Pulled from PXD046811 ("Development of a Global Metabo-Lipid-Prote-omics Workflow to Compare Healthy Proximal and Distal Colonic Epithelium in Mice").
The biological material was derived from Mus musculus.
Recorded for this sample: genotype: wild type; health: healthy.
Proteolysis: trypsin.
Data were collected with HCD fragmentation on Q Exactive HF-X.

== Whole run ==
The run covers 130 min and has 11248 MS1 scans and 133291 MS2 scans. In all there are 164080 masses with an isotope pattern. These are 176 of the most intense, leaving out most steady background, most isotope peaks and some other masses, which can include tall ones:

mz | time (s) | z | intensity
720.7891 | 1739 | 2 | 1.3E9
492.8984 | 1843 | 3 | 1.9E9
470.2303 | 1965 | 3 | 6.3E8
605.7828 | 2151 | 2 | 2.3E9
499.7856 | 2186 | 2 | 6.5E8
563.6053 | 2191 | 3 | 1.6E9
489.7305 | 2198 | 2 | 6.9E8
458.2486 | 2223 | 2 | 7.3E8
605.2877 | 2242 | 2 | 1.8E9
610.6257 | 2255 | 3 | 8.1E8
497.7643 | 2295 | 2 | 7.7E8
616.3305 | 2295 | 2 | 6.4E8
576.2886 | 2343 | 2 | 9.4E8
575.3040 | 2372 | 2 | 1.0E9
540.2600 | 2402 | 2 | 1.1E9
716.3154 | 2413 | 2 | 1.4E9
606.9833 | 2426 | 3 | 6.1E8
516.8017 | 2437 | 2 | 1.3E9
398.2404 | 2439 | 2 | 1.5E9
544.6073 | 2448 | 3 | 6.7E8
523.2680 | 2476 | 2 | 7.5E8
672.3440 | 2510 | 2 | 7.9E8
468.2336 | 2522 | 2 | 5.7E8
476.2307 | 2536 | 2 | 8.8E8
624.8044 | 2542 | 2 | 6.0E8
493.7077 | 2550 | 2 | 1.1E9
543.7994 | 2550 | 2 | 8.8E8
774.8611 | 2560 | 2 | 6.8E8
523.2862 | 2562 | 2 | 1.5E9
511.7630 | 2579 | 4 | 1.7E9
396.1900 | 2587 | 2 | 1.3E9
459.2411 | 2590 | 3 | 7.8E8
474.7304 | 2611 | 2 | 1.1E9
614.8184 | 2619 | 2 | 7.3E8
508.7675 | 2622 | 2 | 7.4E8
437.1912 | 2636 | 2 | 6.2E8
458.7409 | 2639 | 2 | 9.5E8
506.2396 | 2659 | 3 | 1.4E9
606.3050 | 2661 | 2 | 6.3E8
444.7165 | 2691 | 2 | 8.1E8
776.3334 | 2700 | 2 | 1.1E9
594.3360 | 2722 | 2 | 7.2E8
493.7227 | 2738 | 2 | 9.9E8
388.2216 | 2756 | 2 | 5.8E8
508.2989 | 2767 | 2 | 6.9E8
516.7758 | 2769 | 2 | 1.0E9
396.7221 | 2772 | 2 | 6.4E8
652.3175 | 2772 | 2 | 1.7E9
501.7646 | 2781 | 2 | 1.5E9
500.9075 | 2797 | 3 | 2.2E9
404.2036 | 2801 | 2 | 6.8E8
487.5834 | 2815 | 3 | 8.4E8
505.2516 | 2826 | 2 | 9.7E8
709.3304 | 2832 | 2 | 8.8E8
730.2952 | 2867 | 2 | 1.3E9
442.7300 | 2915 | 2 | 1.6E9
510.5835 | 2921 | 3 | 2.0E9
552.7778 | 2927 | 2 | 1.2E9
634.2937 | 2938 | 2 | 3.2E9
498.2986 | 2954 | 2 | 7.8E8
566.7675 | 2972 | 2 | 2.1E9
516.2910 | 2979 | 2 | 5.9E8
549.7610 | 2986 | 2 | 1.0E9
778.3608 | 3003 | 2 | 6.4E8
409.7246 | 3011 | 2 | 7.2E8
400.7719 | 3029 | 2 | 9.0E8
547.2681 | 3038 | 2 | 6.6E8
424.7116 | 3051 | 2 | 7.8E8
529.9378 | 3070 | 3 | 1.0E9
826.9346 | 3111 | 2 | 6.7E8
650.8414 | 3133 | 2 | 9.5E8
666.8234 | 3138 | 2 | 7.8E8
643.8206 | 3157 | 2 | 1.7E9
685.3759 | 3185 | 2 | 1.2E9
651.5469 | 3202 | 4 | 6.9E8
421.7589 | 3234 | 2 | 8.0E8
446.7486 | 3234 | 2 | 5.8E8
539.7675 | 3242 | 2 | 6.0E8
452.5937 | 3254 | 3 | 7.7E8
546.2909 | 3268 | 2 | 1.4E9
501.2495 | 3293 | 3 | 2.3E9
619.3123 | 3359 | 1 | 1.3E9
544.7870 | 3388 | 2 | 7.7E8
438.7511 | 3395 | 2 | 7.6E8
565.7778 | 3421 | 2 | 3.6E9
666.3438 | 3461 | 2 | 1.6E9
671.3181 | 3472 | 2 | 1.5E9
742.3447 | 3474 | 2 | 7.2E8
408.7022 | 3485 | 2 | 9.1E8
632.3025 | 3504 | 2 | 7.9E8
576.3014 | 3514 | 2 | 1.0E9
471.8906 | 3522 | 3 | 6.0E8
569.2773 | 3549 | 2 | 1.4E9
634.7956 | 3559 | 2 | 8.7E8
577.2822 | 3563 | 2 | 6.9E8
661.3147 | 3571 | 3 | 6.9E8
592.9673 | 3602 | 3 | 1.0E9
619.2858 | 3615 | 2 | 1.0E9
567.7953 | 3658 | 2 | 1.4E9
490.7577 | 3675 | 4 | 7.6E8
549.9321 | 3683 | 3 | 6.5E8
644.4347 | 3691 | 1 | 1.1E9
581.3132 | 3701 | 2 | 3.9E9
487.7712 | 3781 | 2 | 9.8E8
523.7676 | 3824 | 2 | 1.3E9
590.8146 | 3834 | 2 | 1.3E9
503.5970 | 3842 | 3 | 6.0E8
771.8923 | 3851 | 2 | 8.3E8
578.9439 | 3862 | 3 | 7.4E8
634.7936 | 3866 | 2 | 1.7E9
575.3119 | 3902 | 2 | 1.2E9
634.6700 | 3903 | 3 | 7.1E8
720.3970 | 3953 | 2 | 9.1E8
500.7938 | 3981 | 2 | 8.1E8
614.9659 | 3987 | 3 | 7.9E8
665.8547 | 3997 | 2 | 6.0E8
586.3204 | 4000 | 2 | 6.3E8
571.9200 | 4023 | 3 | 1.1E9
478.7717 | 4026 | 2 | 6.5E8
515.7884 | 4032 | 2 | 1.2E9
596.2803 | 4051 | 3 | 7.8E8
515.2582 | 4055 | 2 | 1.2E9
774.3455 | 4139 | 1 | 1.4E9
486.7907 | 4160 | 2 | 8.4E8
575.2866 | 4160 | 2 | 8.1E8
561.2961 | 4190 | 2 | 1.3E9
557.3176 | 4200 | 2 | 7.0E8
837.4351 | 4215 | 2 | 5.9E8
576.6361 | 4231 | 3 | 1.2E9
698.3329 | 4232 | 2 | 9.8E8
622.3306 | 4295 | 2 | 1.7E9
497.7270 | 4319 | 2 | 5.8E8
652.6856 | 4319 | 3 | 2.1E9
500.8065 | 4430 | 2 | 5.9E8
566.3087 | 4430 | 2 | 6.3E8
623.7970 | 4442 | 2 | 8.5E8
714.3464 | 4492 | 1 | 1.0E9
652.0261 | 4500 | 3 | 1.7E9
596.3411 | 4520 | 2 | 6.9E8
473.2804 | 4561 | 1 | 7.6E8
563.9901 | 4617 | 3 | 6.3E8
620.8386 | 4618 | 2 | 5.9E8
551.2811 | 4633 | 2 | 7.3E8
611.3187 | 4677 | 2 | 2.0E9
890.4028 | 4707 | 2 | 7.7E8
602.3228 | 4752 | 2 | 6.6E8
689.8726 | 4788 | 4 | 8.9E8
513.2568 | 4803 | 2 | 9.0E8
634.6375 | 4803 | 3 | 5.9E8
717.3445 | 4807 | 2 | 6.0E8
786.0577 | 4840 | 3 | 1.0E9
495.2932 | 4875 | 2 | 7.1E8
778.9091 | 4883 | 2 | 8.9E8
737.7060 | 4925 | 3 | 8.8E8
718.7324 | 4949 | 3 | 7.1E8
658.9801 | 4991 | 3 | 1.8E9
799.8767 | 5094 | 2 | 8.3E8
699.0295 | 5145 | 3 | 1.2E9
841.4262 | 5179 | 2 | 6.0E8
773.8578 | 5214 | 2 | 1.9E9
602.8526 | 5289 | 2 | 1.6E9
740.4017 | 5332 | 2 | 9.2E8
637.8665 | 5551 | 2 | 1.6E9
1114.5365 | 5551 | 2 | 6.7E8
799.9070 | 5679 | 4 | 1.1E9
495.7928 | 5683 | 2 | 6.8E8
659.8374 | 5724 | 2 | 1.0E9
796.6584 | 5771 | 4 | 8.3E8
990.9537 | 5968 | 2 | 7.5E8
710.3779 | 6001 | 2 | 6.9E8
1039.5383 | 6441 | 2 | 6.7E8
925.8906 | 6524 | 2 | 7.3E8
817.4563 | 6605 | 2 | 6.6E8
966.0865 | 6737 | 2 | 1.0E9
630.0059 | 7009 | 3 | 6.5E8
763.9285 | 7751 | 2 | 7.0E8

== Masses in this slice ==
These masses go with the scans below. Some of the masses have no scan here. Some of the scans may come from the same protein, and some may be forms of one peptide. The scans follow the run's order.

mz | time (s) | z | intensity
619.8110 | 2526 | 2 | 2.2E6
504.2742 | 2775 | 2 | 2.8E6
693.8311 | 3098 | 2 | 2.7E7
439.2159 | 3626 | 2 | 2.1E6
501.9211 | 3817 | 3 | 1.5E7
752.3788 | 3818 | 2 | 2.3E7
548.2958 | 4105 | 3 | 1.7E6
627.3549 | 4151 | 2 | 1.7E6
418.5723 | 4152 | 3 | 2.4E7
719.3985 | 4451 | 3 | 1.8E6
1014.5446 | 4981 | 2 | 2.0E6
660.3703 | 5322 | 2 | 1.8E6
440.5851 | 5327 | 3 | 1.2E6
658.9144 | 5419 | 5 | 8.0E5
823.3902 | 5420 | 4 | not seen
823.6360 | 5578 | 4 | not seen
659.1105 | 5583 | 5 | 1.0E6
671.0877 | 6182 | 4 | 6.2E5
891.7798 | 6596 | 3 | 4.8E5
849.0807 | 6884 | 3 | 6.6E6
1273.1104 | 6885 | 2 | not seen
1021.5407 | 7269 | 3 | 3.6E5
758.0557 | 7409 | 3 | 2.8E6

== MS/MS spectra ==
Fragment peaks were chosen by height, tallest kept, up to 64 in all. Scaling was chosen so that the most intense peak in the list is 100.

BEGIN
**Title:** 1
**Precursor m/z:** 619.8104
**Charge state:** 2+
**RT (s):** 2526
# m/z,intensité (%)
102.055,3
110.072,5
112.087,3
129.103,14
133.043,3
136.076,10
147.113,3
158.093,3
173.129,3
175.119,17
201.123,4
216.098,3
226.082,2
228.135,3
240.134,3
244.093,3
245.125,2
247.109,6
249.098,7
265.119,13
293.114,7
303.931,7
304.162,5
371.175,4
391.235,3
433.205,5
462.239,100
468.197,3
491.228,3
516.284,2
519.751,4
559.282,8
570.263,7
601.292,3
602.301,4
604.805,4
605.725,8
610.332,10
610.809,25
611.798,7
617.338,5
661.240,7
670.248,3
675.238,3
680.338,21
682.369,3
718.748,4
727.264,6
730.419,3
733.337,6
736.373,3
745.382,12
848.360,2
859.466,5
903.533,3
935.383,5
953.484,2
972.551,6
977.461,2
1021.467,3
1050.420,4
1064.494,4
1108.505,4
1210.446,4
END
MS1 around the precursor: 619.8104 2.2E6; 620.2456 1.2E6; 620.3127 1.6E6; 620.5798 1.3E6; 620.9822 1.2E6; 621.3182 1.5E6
Peptide candidates:
1) LSDSRPASYSR	99%
Assigned peaks: [(175.12, "y1"), (680.34, "y6"), (462.24, "y8++"), (519.75, "y9++"), (201.12, "b2"), (559.28, "b5"), (977.46, "b9"), (1064.49, "b10"), (158.09, "y1-NH3"), (245.13, "y2-NH3"), (1021.47, "y9-NH3"), (1108.51, "y10-NH3"), (173.13, "a2"), (610.81, "precursor-H2O++"), (112.09, "imm R-NH3"), (136.08, "imm Y")]

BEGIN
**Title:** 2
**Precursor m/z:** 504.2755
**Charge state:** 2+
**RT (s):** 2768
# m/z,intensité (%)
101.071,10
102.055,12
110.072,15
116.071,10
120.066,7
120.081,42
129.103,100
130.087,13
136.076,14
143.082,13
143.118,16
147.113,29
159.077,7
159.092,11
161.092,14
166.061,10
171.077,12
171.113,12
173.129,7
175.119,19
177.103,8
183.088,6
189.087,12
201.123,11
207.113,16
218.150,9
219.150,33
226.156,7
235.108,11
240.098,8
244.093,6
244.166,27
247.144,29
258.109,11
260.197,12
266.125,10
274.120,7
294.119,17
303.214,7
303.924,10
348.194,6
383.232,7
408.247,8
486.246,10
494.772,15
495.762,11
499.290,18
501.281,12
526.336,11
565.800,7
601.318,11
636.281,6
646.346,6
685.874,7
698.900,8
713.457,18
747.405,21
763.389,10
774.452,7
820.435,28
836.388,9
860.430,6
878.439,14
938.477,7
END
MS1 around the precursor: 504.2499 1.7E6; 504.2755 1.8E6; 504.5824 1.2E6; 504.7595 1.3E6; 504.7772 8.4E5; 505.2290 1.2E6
Peptide candidates:
1) KMTFPGTPK via the M+1 peak	99%
Assigned peaks: [(147.11, "y1"), (244.17, "y2"), (499.29, "y5"), (646.35, "y6"), (747.41, "y7"), (878.44, "y8"), (763.39, "b7"), (860.43, "b8"), (129.10, "y1-H2O"), (130.09, "y1-NH3"), (226.16, "y2-H2O"), (494.77, "precursor-H2O++"), (120.08, "imm F")]

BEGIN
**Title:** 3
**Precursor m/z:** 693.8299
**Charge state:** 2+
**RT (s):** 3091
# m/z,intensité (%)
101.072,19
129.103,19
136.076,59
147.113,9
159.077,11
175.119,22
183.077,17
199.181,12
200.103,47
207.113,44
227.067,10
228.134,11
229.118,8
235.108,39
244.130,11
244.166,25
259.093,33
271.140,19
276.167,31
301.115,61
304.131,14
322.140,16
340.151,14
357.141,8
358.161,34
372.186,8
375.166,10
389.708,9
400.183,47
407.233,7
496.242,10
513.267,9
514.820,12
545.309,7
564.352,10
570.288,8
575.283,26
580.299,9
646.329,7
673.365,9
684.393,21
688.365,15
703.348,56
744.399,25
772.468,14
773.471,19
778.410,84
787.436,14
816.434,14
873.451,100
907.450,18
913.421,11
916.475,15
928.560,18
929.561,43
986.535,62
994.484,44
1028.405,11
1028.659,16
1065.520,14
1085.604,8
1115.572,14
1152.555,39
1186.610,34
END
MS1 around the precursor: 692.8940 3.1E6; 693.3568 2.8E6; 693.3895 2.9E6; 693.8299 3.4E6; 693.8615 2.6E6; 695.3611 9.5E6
Peptide candidates:
1) YASASEPTEIYR	99%
Assigned peaks: [(175.12, "y1"), (778.41, "y6"), (389.71, "y6++"), (907.45, "y7"), (994.48, "y8"), (1065.52, "y9"), (1152.56, "y10"), (235.11, "b2"), (322.14, "b3"), (304.13, "b3-H2O"), (375.17, "b4-H2O"), (207.11, "a2"), (136.08, "imm Y")]
Likely co-fragmented peptide: DGQVIGIGAGQQSR (2+, m/z 693.36): b3 301.12, b4 400.18, b5 513.27, b6 570.29, y6 646.33, y7 703.35, y8 816.43, y9 873.45, y10 986.54, y11 1085.60

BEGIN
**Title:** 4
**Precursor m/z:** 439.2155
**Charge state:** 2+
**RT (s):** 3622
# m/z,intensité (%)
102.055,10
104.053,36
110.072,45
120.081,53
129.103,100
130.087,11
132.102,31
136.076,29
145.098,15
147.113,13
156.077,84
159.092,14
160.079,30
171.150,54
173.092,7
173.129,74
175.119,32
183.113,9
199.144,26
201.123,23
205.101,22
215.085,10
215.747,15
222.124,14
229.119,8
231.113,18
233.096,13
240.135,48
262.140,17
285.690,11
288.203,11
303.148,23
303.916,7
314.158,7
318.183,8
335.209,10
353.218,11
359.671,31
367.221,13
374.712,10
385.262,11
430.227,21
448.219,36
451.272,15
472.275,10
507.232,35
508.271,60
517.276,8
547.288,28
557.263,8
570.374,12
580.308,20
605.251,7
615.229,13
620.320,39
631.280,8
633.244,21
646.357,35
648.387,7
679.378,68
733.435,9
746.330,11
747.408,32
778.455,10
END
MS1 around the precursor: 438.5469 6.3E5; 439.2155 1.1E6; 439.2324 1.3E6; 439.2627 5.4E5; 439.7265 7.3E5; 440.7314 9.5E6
Peptide candidates:
1) FTHSC[Carbamidomethyl]LL	90%
Assigned peaks: [(132.10, "y1"), (633.24, "b5"), (746.33, "b6"), (231.11, "b2-H2O"), (615.23, "b5-H2O"), (605.25, "a5"), (110.07, "imm H"), (120.08, "imm F")]
Likely co-fragmented peptide: MTVVWDK (2+, m/z 439.73): y1 147.11, b2 233.10, y2 262.14, y3 448.22, y4 547.29, y5 646.36, y6 747.41

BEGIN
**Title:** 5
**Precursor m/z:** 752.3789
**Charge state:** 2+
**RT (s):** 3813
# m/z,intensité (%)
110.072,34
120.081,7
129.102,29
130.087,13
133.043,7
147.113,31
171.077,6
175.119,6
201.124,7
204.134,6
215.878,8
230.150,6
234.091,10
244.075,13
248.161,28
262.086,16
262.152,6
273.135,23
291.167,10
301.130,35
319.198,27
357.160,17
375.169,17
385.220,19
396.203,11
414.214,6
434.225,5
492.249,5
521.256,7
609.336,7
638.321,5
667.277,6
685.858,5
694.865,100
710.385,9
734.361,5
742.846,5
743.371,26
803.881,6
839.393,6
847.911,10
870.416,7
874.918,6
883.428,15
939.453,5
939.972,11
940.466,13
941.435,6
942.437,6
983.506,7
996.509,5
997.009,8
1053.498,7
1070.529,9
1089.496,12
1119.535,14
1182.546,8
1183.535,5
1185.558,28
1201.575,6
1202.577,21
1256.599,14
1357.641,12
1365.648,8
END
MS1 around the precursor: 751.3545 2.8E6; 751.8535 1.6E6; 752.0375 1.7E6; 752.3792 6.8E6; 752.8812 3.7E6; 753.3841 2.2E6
Peptide candidates:
1) DLRPVEC[Carbamidomethyl]LSDATK	99%
Assigned peaks: [(147.11, "y1"), (248.16, "y2"), (319.20, "y3"), (434.23, "y4"), (521.26, "y5"), (1119.54, "y10"), (638.32, "y11++"), (694.87, "y12++"), (385.22, "b3"), (710.39, "b6"), (870.42, "b7"), (983.51, "b8"), (492.25, "b8++"), (1070.53, "b9"), (1185.56, "b10"), (1256.60, "b11"), (1357.64, "b12"), (129.10, "y1-H2O"), (130.09, "y1-NH3"), (230.15, "y2-H2O"), (685.86, "y12-H2O++"), (1053.50, "b9-NH3"), (201.12, "a2"), (743.37, "precursor-H2O++"), (133.04, "imm C(cam)")]

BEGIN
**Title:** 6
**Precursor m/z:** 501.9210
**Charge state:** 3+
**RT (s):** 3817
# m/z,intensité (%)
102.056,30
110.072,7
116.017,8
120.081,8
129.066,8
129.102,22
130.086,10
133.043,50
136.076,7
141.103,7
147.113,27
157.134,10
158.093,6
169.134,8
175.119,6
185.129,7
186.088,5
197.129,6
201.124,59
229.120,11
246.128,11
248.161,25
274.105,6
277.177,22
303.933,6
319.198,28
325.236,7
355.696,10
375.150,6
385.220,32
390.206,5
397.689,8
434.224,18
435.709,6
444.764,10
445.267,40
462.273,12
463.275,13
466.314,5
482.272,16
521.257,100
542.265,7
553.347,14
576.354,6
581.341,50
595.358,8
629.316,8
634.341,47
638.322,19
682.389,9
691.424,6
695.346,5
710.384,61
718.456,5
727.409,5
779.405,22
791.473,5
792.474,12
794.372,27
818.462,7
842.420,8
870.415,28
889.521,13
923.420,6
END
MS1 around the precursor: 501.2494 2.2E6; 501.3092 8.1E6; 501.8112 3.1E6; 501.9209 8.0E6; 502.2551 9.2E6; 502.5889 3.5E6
The same neutral mass as scan 5, at another charge and at about the same time. Shared peaks include scan 5's b6, b7, y1, y2, y3, y4, y5 and y11++.
Peptide candidates:
1) DLRPVEC[Carbamidomethyl]LSDATK	99%
Assigned peaks: [(147.11, "y1"), (248.16, "y2"), (319.20, "y3"), (434.22, "y4"), (521.26, "y5"), (634.34, "y6"), (794.37, "y7"), (397.69, "y7++"), (923.42, "y8"), (638.32, "y11++"), (229.12, "b2"), (385.22, "b3"), (482.27, "b4"), (581.34, "b5"), (710.38, "b6"), (355.70, "b6++"), (870.42, "b7"), (435.71, "b7++"), (129.10, "y1-H2O"), (130.09, "y1-NH3"), (629.32, "y11-H2O++"), (201.12, "a2"), (553.35, "a5"), (682.39, "a6"), (842.42, "a7"), (169.13, "PV-CO internal"), (197.13, "PV internal"), (274.11, "SDA internal"), (375.15, "SDAT internal"), (466.31, "LRPV internal"), (102.06, "imm E"), (133.04, "imm C(cam)")]

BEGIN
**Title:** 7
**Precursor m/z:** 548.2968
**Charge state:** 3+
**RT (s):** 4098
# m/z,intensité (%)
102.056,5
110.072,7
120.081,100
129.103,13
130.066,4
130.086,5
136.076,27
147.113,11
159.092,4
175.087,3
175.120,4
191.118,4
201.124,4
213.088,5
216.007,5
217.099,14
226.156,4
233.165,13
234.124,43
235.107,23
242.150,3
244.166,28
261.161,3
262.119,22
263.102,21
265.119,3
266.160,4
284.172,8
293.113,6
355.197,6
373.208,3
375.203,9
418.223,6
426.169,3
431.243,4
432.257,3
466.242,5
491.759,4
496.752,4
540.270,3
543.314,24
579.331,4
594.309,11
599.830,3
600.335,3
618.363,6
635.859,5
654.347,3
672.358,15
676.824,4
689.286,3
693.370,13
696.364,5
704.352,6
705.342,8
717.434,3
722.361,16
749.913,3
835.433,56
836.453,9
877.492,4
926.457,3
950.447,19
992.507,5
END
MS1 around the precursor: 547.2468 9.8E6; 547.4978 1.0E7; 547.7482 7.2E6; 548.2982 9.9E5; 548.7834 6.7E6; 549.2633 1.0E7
Peptide candidates:
1) KNLYVVTEAYEVSK	90%
Assigned peaks: [(147.11, "y1"), (696.36, "y6"), (926.46, "y8"), (618.36, "b5"), (717.43, "b6"), (129.10, "y1-H2O"), (130.09, "y1-NH3"), (102.06, "imm E"), (136.08, "imm Y")]
Likely co-fragmented peptide: FDYEGLEPK (2+, m/z 549.26): y2 244.17, b2 263.10, y3 373.21, b3 426.17, y5 543.31, y6 672.36, y8 950.45

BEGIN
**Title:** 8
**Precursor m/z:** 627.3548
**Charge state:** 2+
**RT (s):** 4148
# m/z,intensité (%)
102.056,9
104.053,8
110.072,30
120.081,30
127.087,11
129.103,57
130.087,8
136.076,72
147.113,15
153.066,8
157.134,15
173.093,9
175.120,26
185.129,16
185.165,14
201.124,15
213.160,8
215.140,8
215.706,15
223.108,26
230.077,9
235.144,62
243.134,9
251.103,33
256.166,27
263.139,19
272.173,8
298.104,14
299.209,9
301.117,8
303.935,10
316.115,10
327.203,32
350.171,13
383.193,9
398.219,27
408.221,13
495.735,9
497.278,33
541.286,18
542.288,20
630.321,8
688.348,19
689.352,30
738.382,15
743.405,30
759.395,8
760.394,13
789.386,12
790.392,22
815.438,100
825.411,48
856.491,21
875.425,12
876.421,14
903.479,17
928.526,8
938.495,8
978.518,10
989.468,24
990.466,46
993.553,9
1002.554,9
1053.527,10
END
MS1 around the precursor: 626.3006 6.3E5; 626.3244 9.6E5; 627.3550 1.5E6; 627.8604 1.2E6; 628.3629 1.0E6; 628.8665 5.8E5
Peptide candidates:
1) LFHILQETPR	99%
Assigned peaks: [(175.12, "y1"), (272.17, "y2"), (630.32, "y5"), (743.41, "y6"), (856.49, "y7"), (993.55, "y8"), (497.28, "y8++"), (398.22, "b3"), (102.06, "imm E"), (110.07, "imm H"), (120.08, "imm F")]
Likely co-fragmented peptide: ALAALPSAGSLQR (2+, m/z 627.87): b2 185.13, b3 256.17, b4 327.20, y8 815.44, y9 928.53

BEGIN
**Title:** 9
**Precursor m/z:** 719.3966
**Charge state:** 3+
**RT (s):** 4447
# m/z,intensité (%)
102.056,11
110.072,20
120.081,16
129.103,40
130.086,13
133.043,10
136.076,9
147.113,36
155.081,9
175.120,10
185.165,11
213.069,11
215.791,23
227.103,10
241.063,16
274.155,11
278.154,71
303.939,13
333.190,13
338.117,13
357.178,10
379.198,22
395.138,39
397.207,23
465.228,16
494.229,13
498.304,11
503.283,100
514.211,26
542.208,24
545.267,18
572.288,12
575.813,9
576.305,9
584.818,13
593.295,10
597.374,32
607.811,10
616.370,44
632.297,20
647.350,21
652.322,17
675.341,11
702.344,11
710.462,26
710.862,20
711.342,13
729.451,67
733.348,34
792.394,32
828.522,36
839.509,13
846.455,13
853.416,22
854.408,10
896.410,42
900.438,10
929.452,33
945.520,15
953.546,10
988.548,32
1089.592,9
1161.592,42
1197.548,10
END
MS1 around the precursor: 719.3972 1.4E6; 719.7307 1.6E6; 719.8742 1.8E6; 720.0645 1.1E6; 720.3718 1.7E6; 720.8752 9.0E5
Peptide candidates:
1) KQQLVIENNTC[Carbamidomethyl]VILPSATK	99%
Assigned peaks: [(147.11, "y1"), (503.28, "y5"), (616.37, "y6"), (729.45, "y7"), (828.52, "y8"), (988.55, "y9"), (1089.59, "y10"), (498.30, "b4"), (597.37, "b5"), (710.46, "b6"), (839.51, "b7"), (953.55, "b8"), (584.82, "b10++"), (129.10, "y1-H2O"), (130.09, "y1-NH3"), (120.08, "b2-H2O++"), (575.81, "b10-H2O++"), (576.31, "b10-NH3++"), (357.18, "IEN internal"), (102.06, "imm E"), (133.04, "imm C(cam)")]

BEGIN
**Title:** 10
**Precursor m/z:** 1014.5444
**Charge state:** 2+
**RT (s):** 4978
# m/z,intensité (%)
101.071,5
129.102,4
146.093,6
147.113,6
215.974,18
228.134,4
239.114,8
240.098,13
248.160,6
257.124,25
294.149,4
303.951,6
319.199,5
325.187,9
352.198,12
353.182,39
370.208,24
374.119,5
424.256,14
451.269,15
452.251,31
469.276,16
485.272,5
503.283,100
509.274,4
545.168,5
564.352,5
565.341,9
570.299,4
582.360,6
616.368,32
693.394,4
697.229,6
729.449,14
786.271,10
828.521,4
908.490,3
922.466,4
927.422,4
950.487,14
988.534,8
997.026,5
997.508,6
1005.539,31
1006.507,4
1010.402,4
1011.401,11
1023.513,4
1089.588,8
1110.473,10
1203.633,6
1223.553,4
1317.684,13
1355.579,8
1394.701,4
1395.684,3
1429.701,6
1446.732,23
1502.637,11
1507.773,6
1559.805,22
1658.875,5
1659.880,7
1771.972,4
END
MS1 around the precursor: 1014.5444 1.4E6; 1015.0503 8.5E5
Compared with scan 9, the neutral mass is about 128.09 Da lighter. Recurring here: scan 9's y1, y5, y6, y7, y8 and y10. Shifted by that mass: scan 9's b4 to 370.21 (b3 here), b5 to 469.28 (b4 here), b6 to 582.36 (b5 here).
Peptide candidates:
1) QQLVIENNTC[Carbamidomethyl]VILPSATK	99%
Assigned peaks: [(147.11, "y1"), (248.16, "y2"), (319.20, "y3"), (503.28, "y5"), (616.37, "y6"), (729.45, "y7"), (828.52, "y8"), (1089.59, "y10"), (1203.63, "y11"), (1317.68, "y12"), (1446.73, "y13"), (1559.81, "y14"), (1658.88, "y15"), (1771.97, "y16"), (257.12, "b2"), (370.21, "b3"), (469.28, "b4"), (582.36, "b5"), (129.10, "y1-H2O"), (485.27, "y5-H2O"), (1429.70, "y13-NH3"), (239.11, "b2-H2O"), (240.10, "b2-NH3"), (352.20, "b3-H2O"), (353.18, "b3-NH3"), (451.27, "b4-H2O"), (452.25, "b4-NH3"), (564.35, "b5-H2O"), (565.34, "b5-NH3"), (693.39, "b6-H2O"), (922.47, "b8-NH3"), (1023.51, "b9-NH3"), (1394.70, "b12-H2O"), (1395.68, "b12-NH3"), (1507.77, "b13-H2O"), (101.07, "a1"), (1005.54, "precursor-H2O++"), (1659.88, "y15 M+1")]

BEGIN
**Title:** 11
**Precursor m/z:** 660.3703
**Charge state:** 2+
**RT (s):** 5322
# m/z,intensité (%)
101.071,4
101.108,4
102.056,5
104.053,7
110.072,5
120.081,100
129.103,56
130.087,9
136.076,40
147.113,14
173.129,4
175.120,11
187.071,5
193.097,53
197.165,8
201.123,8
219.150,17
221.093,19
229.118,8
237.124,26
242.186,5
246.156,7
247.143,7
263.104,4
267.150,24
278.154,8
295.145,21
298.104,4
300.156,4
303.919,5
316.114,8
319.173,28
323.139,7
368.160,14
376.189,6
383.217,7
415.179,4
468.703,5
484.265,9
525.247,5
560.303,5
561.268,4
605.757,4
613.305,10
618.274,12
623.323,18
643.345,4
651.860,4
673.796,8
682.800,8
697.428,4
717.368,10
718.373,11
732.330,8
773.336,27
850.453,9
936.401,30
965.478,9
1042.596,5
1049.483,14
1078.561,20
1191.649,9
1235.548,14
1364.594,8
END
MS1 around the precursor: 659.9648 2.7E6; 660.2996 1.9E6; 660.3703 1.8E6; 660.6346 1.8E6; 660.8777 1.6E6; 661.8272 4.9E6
Peptide candidates:
1) KLLDNLPTFMK	90%
Assigned peaks: [(147.11, "y1"), (278.15, "y2"), (623.32, "y5"), (850.45, "y7"), (965.48, "y8"), (1078.56, "y9"), (1191.65, "y10"), (242.19, "b2"), (697.43, "b6"), (1042.60, "b9"), (129.10, "y1-H2O"), (130.09, "y1-NH3"), (101.11, "a1"), (651.86, "precursor-NH3++"), (104.05, "imm M"), (120.08, "imm F")]

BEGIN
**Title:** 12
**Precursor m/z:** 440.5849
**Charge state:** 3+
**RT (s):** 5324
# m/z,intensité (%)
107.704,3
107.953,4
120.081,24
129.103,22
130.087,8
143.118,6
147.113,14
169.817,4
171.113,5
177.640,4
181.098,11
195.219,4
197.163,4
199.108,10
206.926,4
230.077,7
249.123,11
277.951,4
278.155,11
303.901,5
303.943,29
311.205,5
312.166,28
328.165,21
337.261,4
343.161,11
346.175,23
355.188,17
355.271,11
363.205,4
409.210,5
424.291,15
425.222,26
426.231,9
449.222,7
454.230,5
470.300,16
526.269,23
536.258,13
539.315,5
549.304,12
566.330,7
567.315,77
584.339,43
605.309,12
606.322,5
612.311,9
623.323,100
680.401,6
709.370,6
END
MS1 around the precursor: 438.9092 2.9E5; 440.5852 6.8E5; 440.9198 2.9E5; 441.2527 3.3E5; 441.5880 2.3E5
Same neutral mass as scan 11, in a different charge state and at about the same time. The peaks in common include that scan's y1, y2 and y5.
Peptide candidates:
1) KLLDNLPTFMK	99%
Assigned peaks: [(147.11, "y1"), (278.16, "y2"), (425.22, "y3"), (526.27, "y4"), (623.32, "y5"), (312.17, "y5++"), (355.27, "b3"), (470.30, "b4"), (584.34, "b5"), (129.10, "y1-H2O"), (130.09, "y1-NH3"), (605.31, "y5-H2O"), (337.26, "b3-H2O"), (566.33, "b5-H2O"), (567.32, "b5-NH3"), (680.40, "b6-NH3"), (171.11, "PT-CO internal"), (181.10, "PT-H2O internal"), (199.11, "PT internal"), (230.08, "DN internal"), (249.12, "TF internal"), (328.17, "PTF-H2O internal"), (343.16, "LDN internal"), (346.18, "PTF internal"), (120.08, "imm F")]

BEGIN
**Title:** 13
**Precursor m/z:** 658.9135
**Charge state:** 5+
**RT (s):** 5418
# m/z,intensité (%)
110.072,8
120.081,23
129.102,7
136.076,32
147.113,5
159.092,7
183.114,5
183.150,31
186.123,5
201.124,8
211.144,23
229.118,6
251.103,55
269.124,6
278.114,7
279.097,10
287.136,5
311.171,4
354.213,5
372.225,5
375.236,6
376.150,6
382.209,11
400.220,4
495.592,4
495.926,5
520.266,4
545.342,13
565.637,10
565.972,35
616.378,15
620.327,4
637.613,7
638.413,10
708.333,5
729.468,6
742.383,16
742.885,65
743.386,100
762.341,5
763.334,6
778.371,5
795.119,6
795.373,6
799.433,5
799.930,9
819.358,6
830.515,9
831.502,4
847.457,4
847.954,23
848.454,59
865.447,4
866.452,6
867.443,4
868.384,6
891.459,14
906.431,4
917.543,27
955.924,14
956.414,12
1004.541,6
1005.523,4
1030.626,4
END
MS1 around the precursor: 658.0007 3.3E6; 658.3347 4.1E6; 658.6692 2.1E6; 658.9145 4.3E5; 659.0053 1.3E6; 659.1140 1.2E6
Peptide candidates:
1) LDSLHPDLIYNVSWNHNGSLFC[Carbamidomethyl]SAC[Carbamidomethyl]KDK	90%
Assigned peaks: [(147.11, "y1"), (708.33, "y6"), (762.34, "y13++"), (819.36, "y14++"), (955.92, "y16++"), (637.61, "y16+++"), (229.12, "b2"), (778.37, "b7"), (891.46, "b8"), (1004.54, "b9"), (129.10, "y1-H2O"), (372.23, "y3-H2O"), (201.12, "a2"), (110.07, "imm H"), (120.08, "imm F"), (136.08, "imm Y"), (159.09, "imm W")]

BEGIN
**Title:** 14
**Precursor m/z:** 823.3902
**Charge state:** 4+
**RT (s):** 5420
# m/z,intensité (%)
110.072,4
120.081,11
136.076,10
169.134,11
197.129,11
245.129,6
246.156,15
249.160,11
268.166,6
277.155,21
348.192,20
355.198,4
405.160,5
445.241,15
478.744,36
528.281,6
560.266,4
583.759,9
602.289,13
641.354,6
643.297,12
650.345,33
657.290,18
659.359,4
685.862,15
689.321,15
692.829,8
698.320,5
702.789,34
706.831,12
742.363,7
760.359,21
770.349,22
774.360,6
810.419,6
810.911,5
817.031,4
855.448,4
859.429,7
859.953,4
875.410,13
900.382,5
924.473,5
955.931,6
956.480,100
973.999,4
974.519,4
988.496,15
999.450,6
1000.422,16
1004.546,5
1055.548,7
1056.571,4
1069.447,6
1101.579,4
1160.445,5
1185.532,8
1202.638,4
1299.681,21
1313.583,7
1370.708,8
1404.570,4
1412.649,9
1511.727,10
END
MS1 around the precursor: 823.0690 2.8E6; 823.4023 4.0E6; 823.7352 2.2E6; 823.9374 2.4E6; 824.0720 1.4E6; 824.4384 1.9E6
Peptide candidates:
1) LDSLHPDLIYNVSWNHNGSLFC[Carbamidomethyl]SAC[Carbamidomethyl]KDK	60%
Assigned peaks: [(955.93, "y16++"), (1004.55, "b9"), (760.36, "b7-H2O"), (110.07, "imm H"), (120.08, "imm F"), (136.08, "imm Y")]
Likely co-fragmented peptide: YLAPTILTDVDPNSK (2+, m/z 823.94): b2 277.16, b3 348.19, y4 445.24, y5 560.27, y7 774.36, y8 875.41, y9 988.50, y10 1101.58, b11 1202.64, b12 1299.68, y13 1370.71

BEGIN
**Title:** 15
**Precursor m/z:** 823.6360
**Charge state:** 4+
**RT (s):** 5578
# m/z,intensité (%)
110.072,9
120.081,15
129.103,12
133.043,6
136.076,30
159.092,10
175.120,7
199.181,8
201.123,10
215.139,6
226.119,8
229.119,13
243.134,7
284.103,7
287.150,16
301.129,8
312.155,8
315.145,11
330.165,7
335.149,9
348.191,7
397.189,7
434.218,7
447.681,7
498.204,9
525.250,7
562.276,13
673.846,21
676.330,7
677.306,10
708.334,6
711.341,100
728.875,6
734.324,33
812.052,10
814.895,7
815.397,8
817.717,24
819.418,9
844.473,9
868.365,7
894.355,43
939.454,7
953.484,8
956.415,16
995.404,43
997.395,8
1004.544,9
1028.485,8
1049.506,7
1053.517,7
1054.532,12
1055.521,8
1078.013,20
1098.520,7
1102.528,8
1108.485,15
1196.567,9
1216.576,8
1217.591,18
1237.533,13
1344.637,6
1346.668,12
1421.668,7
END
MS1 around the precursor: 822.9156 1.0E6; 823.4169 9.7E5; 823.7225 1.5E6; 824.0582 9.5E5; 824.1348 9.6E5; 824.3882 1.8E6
Peptide candidates:
1) LDSLHPDLIYNVSWNHN[Deamidated]GSLFC[Carbamidomethyl]SAC[Carbamidomethyl]KDK	45%
2) LDSLHPDLIYNVSWN[Deamidated]HNGSLFC[Carbamidomethyl]SAC[Carbamidomethyl]KDK	10%
Assigned peaks for the first candidate: [(708.33, "y6"), (868.37, "y7"), (956.42, "y16++"), (229.12, "b2"), (1004.54, "b9"), (129.10, "y1-H2O"), (201.12, "a2"), (110.07, "imm H"), (120.08, "imm F"), (133.04, "imm C(cam)"), (136.08, "imm Y"), (159.09, "imm W")]

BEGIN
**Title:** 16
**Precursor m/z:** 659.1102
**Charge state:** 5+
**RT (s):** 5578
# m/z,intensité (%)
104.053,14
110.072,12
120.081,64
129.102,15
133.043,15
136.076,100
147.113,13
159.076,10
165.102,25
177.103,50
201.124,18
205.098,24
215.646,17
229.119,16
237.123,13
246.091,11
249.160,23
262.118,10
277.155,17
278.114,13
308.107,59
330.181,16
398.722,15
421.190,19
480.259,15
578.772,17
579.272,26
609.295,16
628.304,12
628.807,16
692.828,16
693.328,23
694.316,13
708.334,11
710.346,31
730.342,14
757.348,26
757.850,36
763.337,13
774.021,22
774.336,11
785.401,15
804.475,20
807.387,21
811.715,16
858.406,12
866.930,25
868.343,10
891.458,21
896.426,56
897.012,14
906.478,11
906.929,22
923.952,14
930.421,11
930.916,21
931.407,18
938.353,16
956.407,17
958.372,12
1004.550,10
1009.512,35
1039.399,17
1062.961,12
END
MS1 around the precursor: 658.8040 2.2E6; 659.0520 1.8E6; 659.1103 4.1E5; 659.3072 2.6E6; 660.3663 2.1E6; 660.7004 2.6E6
Compared with scan 13, this peptide measures about 0.98 Da heavier. Shared peaks include scan 13's b2, b8, b9, y1 and y6. Shifted by that mass, divided by the ion's charge: scan 13's y16++ to 956.41.
Peptide candidates:
1) LDSLHPDLIYNVSWNHN[Deamidated]GSLFC[Carbamidomethyl]SAC[Carbamidomethyl]KDK	65%
2) LDSLHPDLIYNVSWN[Deamidated]HNGSLFC[Carbamidomethyl]SAC[Carbamidomethyl]KDK	10%
Assigned peaks for the first candidate: [(147.11, "y1"), (708.33, "y6"), (694.32, "y12++"), (956.41, "y16++"), (1062.96, "y18++"), (763.34, "y19+++"), (229.12, "b2"), (891.46, "b8"), (1004.55, "b9"), (129.10, "y1-H2O"), (201.12, "a2"), (421.19, "LFC[Carbamidomethyl] internal"), (110.07, "imm H"), (120.08, "imm F"), (133.04, "imm C(cam)"), (136.08, "imm Y")]

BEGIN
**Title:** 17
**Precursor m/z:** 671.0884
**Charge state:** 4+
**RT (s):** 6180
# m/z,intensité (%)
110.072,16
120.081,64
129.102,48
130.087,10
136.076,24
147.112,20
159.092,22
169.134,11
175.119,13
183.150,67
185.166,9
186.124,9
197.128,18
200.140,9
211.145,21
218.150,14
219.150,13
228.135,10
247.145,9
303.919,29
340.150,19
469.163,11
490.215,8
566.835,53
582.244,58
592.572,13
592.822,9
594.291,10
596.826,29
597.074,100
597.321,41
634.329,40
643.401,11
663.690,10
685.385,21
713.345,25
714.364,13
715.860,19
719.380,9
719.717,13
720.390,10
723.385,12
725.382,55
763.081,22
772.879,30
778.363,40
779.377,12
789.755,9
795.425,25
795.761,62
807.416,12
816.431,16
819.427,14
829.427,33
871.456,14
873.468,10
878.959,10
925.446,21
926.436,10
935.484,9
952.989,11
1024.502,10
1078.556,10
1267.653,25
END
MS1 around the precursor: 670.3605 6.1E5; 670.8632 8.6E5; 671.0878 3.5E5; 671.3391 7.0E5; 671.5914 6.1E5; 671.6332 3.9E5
Peptide candidates:
1) HC[Carbamidomethyl]GNIPVFVINYPSELKPFYMR	99%
Assigned peaks: [(175.12, "y1"), (713.35, "y5"), (1267.65, "y10"), (634.33, "y10++"), (715.86, "y11++"), (772.88, "y12++"), (829.43, "y13++"), (878.96, "y14++"), (795.43, "y20+++"), (469.16, "b4"), (582.24, "b5"), (340.15, "b6++"), (778.36, "b7"), (925.45, "b8"), (1024.50, "b9"), (110.07, "imm H"), (120.08, "imm F"), (136.08, "imm Y"), (795.76, "y20+++ M+1")]

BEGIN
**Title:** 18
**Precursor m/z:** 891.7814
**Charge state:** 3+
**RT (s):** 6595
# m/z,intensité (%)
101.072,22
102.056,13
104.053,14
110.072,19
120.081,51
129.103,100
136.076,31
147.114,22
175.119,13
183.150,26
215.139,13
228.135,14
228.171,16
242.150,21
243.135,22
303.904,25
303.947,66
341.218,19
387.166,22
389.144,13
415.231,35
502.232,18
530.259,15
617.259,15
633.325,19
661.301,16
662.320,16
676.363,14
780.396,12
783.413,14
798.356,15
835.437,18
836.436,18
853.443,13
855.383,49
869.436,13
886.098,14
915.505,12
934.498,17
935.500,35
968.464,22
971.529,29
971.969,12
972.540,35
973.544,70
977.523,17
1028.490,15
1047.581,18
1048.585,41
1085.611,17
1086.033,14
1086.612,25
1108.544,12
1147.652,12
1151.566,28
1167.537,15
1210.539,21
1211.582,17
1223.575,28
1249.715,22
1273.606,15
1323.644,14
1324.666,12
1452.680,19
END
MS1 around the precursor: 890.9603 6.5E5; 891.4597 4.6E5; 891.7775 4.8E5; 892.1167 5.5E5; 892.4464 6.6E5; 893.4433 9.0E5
Peptide candidates:
1) KVLYDLMNMLELNQLGHMDGPGGK	99%
Assigned peaks: [(147.11, "y1"), (415.23, "y5"), (530.26, "y6"), (661.30, "y7"), (798.36, "y8"), (855.38, "y9"), (968.46, "y10"), (1323.64, "y13"), (662.32, "y13++"), (1452.68, "y14"), (1223.58, "y22++"), (228.17, "b2"), (977.52, "b8"), (1108.54, "b9"), (853.44, "b14++"), (129.10, "y1-H2O"), (780.40, "b13-H2O++"), (886.10, "precursor-NH3+++"), (101.07, "imm Q"), (102.06, "imm E"), (104.05, "imm M"), (110.07, "imm H"), (136.08, "imm Y")]

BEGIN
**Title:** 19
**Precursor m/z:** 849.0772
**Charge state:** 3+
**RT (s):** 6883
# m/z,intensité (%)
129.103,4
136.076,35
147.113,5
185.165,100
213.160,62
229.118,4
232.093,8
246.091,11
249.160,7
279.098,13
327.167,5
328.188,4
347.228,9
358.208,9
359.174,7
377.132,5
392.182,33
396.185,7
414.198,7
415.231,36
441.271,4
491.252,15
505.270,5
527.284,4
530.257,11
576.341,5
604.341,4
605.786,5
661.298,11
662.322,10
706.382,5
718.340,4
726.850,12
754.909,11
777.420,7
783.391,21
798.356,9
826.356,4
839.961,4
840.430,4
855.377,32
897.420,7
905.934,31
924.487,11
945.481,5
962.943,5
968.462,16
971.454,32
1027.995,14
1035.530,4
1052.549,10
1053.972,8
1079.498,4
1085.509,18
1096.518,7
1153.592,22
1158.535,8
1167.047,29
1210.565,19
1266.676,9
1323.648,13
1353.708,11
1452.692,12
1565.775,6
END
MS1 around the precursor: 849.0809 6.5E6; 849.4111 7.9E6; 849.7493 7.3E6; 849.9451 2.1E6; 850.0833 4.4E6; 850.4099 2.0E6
Compared with scan 18, this peptide measures about 128.11 Da lighter. The peaks in common include scan 18's y6, y7, y8, y9, y10, y13, y13++ and y14.
Peptide candidates:
1) VLYDLMNMLELNQLGHMDGPGGK	99%
Assigned peaks: [(147.11, "y1"), (358.21, "y4"), (415.23, "y5"), (530.26, "y6"), (661.30, "y7"), (798.36, "y8"), (855.38, "y9"), (968.46, "y10"), (1096.52, "y11"), (1210.57, "y12"), (605.79, "y12++"), (1323.65, "y13"), (662.32, "y13++"), (1452.69, "y14"), (726.85, "y14++"), (1565.78, "y15"), (783.39, "y15++"), (905.93, "y17++"), (971.45, "y18++"), (1028.00, "y19++"), (1085.51, "y20++"), (1167.05, "y21++"), (213.16, "b2"), (491.25, "b4"), (604.34, "b5"), (129.10, "y1-H2O"), (1079.50, "y11-NH3"), (718.34, "y14-NH3++"), (897.42, "y17-NH3++"), (962.94, "y18-NH3++"), (1158.54, "y21-NH3++"), (185.17, "a2"), (576.34, "a5"), (229.12, "DL internal"), (246.09, "MN internal"), (279.10, "YD internal"), (359.17, "LMN internal"), (377.13, "MNM internal"), (392.18, "LYD internal"), (505.27, "LYDL internal"), (136.08, "imm Y")]
Likely co-fragmented peptide: SGSLSLTQFADMISLK (2+, m/z 849.44): b3 232.09, y3 347.23, y6 706.38, y7 777.42, y8 924.49, y9 1052.55, y10 1153.59, y11 1266.68, y12 1353.71

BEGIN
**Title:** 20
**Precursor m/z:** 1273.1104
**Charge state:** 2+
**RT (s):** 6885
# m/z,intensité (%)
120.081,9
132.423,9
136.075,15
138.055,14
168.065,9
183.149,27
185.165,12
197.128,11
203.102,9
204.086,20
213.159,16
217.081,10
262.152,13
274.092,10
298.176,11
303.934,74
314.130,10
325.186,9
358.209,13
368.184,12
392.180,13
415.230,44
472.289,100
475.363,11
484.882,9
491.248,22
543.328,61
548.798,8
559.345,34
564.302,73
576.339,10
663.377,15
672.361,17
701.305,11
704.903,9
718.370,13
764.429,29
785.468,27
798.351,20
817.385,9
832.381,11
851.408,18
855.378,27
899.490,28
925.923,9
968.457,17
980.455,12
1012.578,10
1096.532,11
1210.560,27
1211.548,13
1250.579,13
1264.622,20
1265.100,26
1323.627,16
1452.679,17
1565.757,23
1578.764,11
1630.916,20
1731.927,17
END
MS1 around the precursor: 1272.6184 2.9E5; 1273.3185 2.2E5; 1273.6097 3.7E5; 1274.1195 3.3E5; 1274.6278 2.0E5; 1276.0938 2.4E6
Same neutral mass as scan 19, in a different charge state and at about the same time. Recurring here: scan 19's y8, y9, y10, y11, y12, y13, y14 and y15.
Peptide candidates:
1) VLYDLMNMLELNQLGHMDGPGGK	90%
Assigned peaks: [(358.21, "y4"), (415.23, "y5"), (798.35, "y8"), (855.38, "y9"), (968.46, "y10"), (1096.53, "y11"), (1210.56, "y12"), (1323.63, "y13"), (1452.68, "y14"), (1565.76, "y15"), (213.16, "b2"), (491.25, "b4"), (980.46, "b8"), (832.38, "b7-NH3"), (185.17, "a2"), (1264.62, "precursor-NH3++"), (392.18, "LYD internal"), (136.08, "imm Y")]

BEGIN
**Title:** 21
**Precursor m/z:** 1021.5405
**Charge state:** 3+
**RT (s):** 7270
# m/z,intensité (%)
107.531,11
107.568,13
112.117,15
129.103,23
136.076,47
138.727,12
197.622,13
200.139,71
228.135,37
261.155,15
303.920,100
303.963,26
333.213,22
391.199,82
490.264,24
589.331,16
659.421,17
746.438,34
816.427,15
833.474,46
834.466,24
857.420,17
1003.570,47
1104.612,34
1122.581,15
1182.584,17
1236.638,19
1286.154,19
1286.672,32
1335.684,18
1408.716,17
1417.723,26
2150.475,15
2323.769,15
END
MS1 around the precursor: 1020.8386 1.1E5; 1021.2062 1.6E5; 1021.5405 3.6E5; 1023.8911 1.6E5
Peptide candidates:
1) NLYVVTEAYEVSKDTMLTGLSSVNLSVK via the M+2 peak	90%
Assigned peaks: [(333.21, "y3"), (659.42, "y6"), (746.44, "y7"), (833.47, "y8"), (1003.57, "y10"), (1104.61, "y11"), (1236.64, "y23++"), (1286.15, "y24++"), (1335.68, "y25++"), (228.14, "b2"), (391.20, "b3"), (490.26, "b4"), (589.33, "b5"), (1182.58, "b10"), (129.10, "y1-H2O"), (1408.72, "y26-NH3++"), (200.14, "a2"), (136.08, "imm Y")]

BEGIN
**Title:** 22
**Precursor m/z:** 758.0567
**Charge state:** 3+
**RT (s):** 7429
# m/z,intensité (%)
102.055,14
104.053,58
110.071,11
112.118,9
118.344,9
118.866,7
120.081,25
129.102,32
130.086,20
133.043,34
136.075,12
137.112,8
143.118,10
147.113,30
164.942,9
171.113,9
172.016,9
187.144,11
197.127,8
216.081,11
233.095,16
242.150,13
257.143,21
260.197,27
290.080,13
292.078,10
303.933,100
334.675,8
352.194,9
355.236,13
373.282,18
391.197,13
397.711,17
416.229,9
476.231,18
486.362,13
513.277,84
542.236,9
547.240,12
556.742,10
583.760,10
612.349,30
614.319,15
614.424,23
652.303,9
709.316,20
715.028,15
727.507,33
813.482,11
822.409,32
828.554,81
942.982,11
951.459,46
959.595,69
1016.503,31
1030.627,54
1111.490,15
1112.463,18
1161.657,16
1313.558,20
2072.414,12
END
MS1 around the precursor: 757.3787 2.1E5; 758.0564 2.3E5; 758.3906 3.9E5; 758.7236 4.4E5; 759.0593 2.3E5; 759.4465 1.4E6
Peptide candidates:
1) TLHQGDGLEC[Carbamidomethyl]MAMTIQILLK	99%
Assigned peaks: [(147.11, "y1"), (260.20, "y2"), (373.28, "y3"), (187.14, "y3++"), (486.36, "y4"), (614.42, "y5"), (727.51, "y6"), (828.55, "y7"), (959.60, "y8"), (1030.63, "y9"), (1161.66, "y10"), (352.19, "b3"), (652.30, "b6"), (709.32, "b7"), (822.41, "b8"), (951.46, "b9"), (476.23, "b9++"), (1111.49, "b10"), (1313.56, "b12"), (129.10, "y1-H2O"), (130.09, "y1-NH3"), (197.13, "b2-H2O"), (547.24, "b10-H2O++"), (143.12, "GL-CO internal"), (171.11, "GL internal"), (233.10, "MT internal"), (242.15, "IQ internal"), (290.08, "EC[Carbamidomethyl] internal"), (292.08, "C[Carbamidomethyl]M internal"), (355.24, "IQI internal"), (102.06, "imm E"), (104.05, "imm M"), (110.07, "imm H"), (133.04, "imm C(cam)")]

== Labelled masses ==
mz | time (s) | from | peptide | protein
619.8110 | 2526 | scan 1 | LSDSRPASYSR | Coro1b
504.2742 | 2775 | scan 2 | KMTFPGTPK via the M+1 peak | Gsdmc2 (or a close relative)
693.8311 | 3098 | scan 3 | YASASEPTEIYR | Gsdmc2 (or a close relative)
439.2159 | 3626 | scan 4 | FTHSC[Carbamidomethyl]LL | Nars2
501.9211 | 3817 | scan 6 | DLRPVEC[Carbamidomethyl]LSDATK | Gsdmc2 (or a close relative)
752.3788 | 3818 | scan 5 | DLRPVEC[Carbamidomethyl]LSDATK | Gsdmc2 (or a close relative)
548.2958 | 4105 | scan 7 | KNLYVVTEAYEVSK | Gsdmc2 (or a close relative)
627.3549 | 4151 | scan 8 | LFHILQETPR | Gsdmc2 (or a close relative)
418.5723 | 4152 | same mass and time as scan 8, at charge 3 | LFHILQETPR | Gsdmc2 (or a close relative)
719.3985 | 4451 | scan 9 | KQQLVIENNTC[Carbamidomethyl]VILPSATK | Gsdmc2 (or a close relative)
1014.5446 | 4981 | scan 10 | QQLVIENNTC[Carbamidomethyl]VILPSATK | Gsdmc2 (or a close relative)
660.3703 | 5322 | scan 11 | KLLDNLPTFMK | Gsdmc2
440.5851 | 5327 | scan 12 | KLLDNLPTFMK | Gsdmc2
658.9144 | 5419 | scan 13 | LDSLHPDLIYNVSWNHNGSLFC[Carbamidomethyl]SAC[Carbamidomethyl]KDK | Coro1b
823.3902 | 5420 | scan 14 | LDSLHPDLIYNVSWNHNGSLFC[Carbamidomethyl]SAC[Carbamidomethyl]KDK (uncertain) | Coro1b, if the peptide is right
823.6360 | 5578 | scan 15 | LDSLHPDLIYNVSWNHN[Deamidated]GSLFC[Carbamidomethyl]SAC[Carbamidomethyl]KDK (only a guess) | Coro1b, if the peptide is right
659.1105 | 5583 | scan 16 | LDSLHPDLIYNVSWNHN[Deamidated]GSLFC[Carbamidomethyl]SAC[Carbamidomethyl]KDK (uncertain) | Coro1b, if the peptide is right
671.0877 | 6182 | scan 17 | HC[Carbamidomethyl]GNIPVFVINYPSELKPFYMR | Nars2
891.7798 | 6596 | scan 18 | KVLYDLMNMLELNQLGHMDGPGGK | Gsdmc2
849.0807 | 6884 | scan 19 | VLYDLMNMLELNQLGHMDGPGGK | Gsdmc2
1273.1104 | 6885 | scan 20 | VLYDLMNMLELNQLGHMDGPGGK | Gsdmc2
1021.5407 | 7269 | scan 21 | NLYVVTEAYEVSKDTMLTGLSSVNLSVK via the M+2 peak | Gsdmc2
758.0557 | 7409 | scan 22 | TLHQGDGLEC[Carbamidomethyl]MAMTIQILLK | Cope

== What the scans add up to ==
- Scans 1 and 13: 2 peptides of Coronin-1B (Coro1b, Q9WUM3). These scans cover residues 171-198 and 412-422 of its 484 residues. Scans 14, 15 and 16 may belong here too.
- Scans 2, 3, 5, 6, 7, 8, 9, 10, 11, 12, 18, 19, 20 and 21: 11 peptides of Gasdermin-C2 (Gsdmc2, Q2KHK6). These scans cover residues 20-32, 35-44, 130-140, 147-175, 208-226, 228-248 and 312-335 of its 480 residues. 7 of the peptides could also come from a close relative.
- Scans 4 and 17: 2 peptides of Asparaginyl-tRNA synthetase (Nars2, Q8BGV0). These scans cover residues 358-379 and 471-477 of its 477 residues.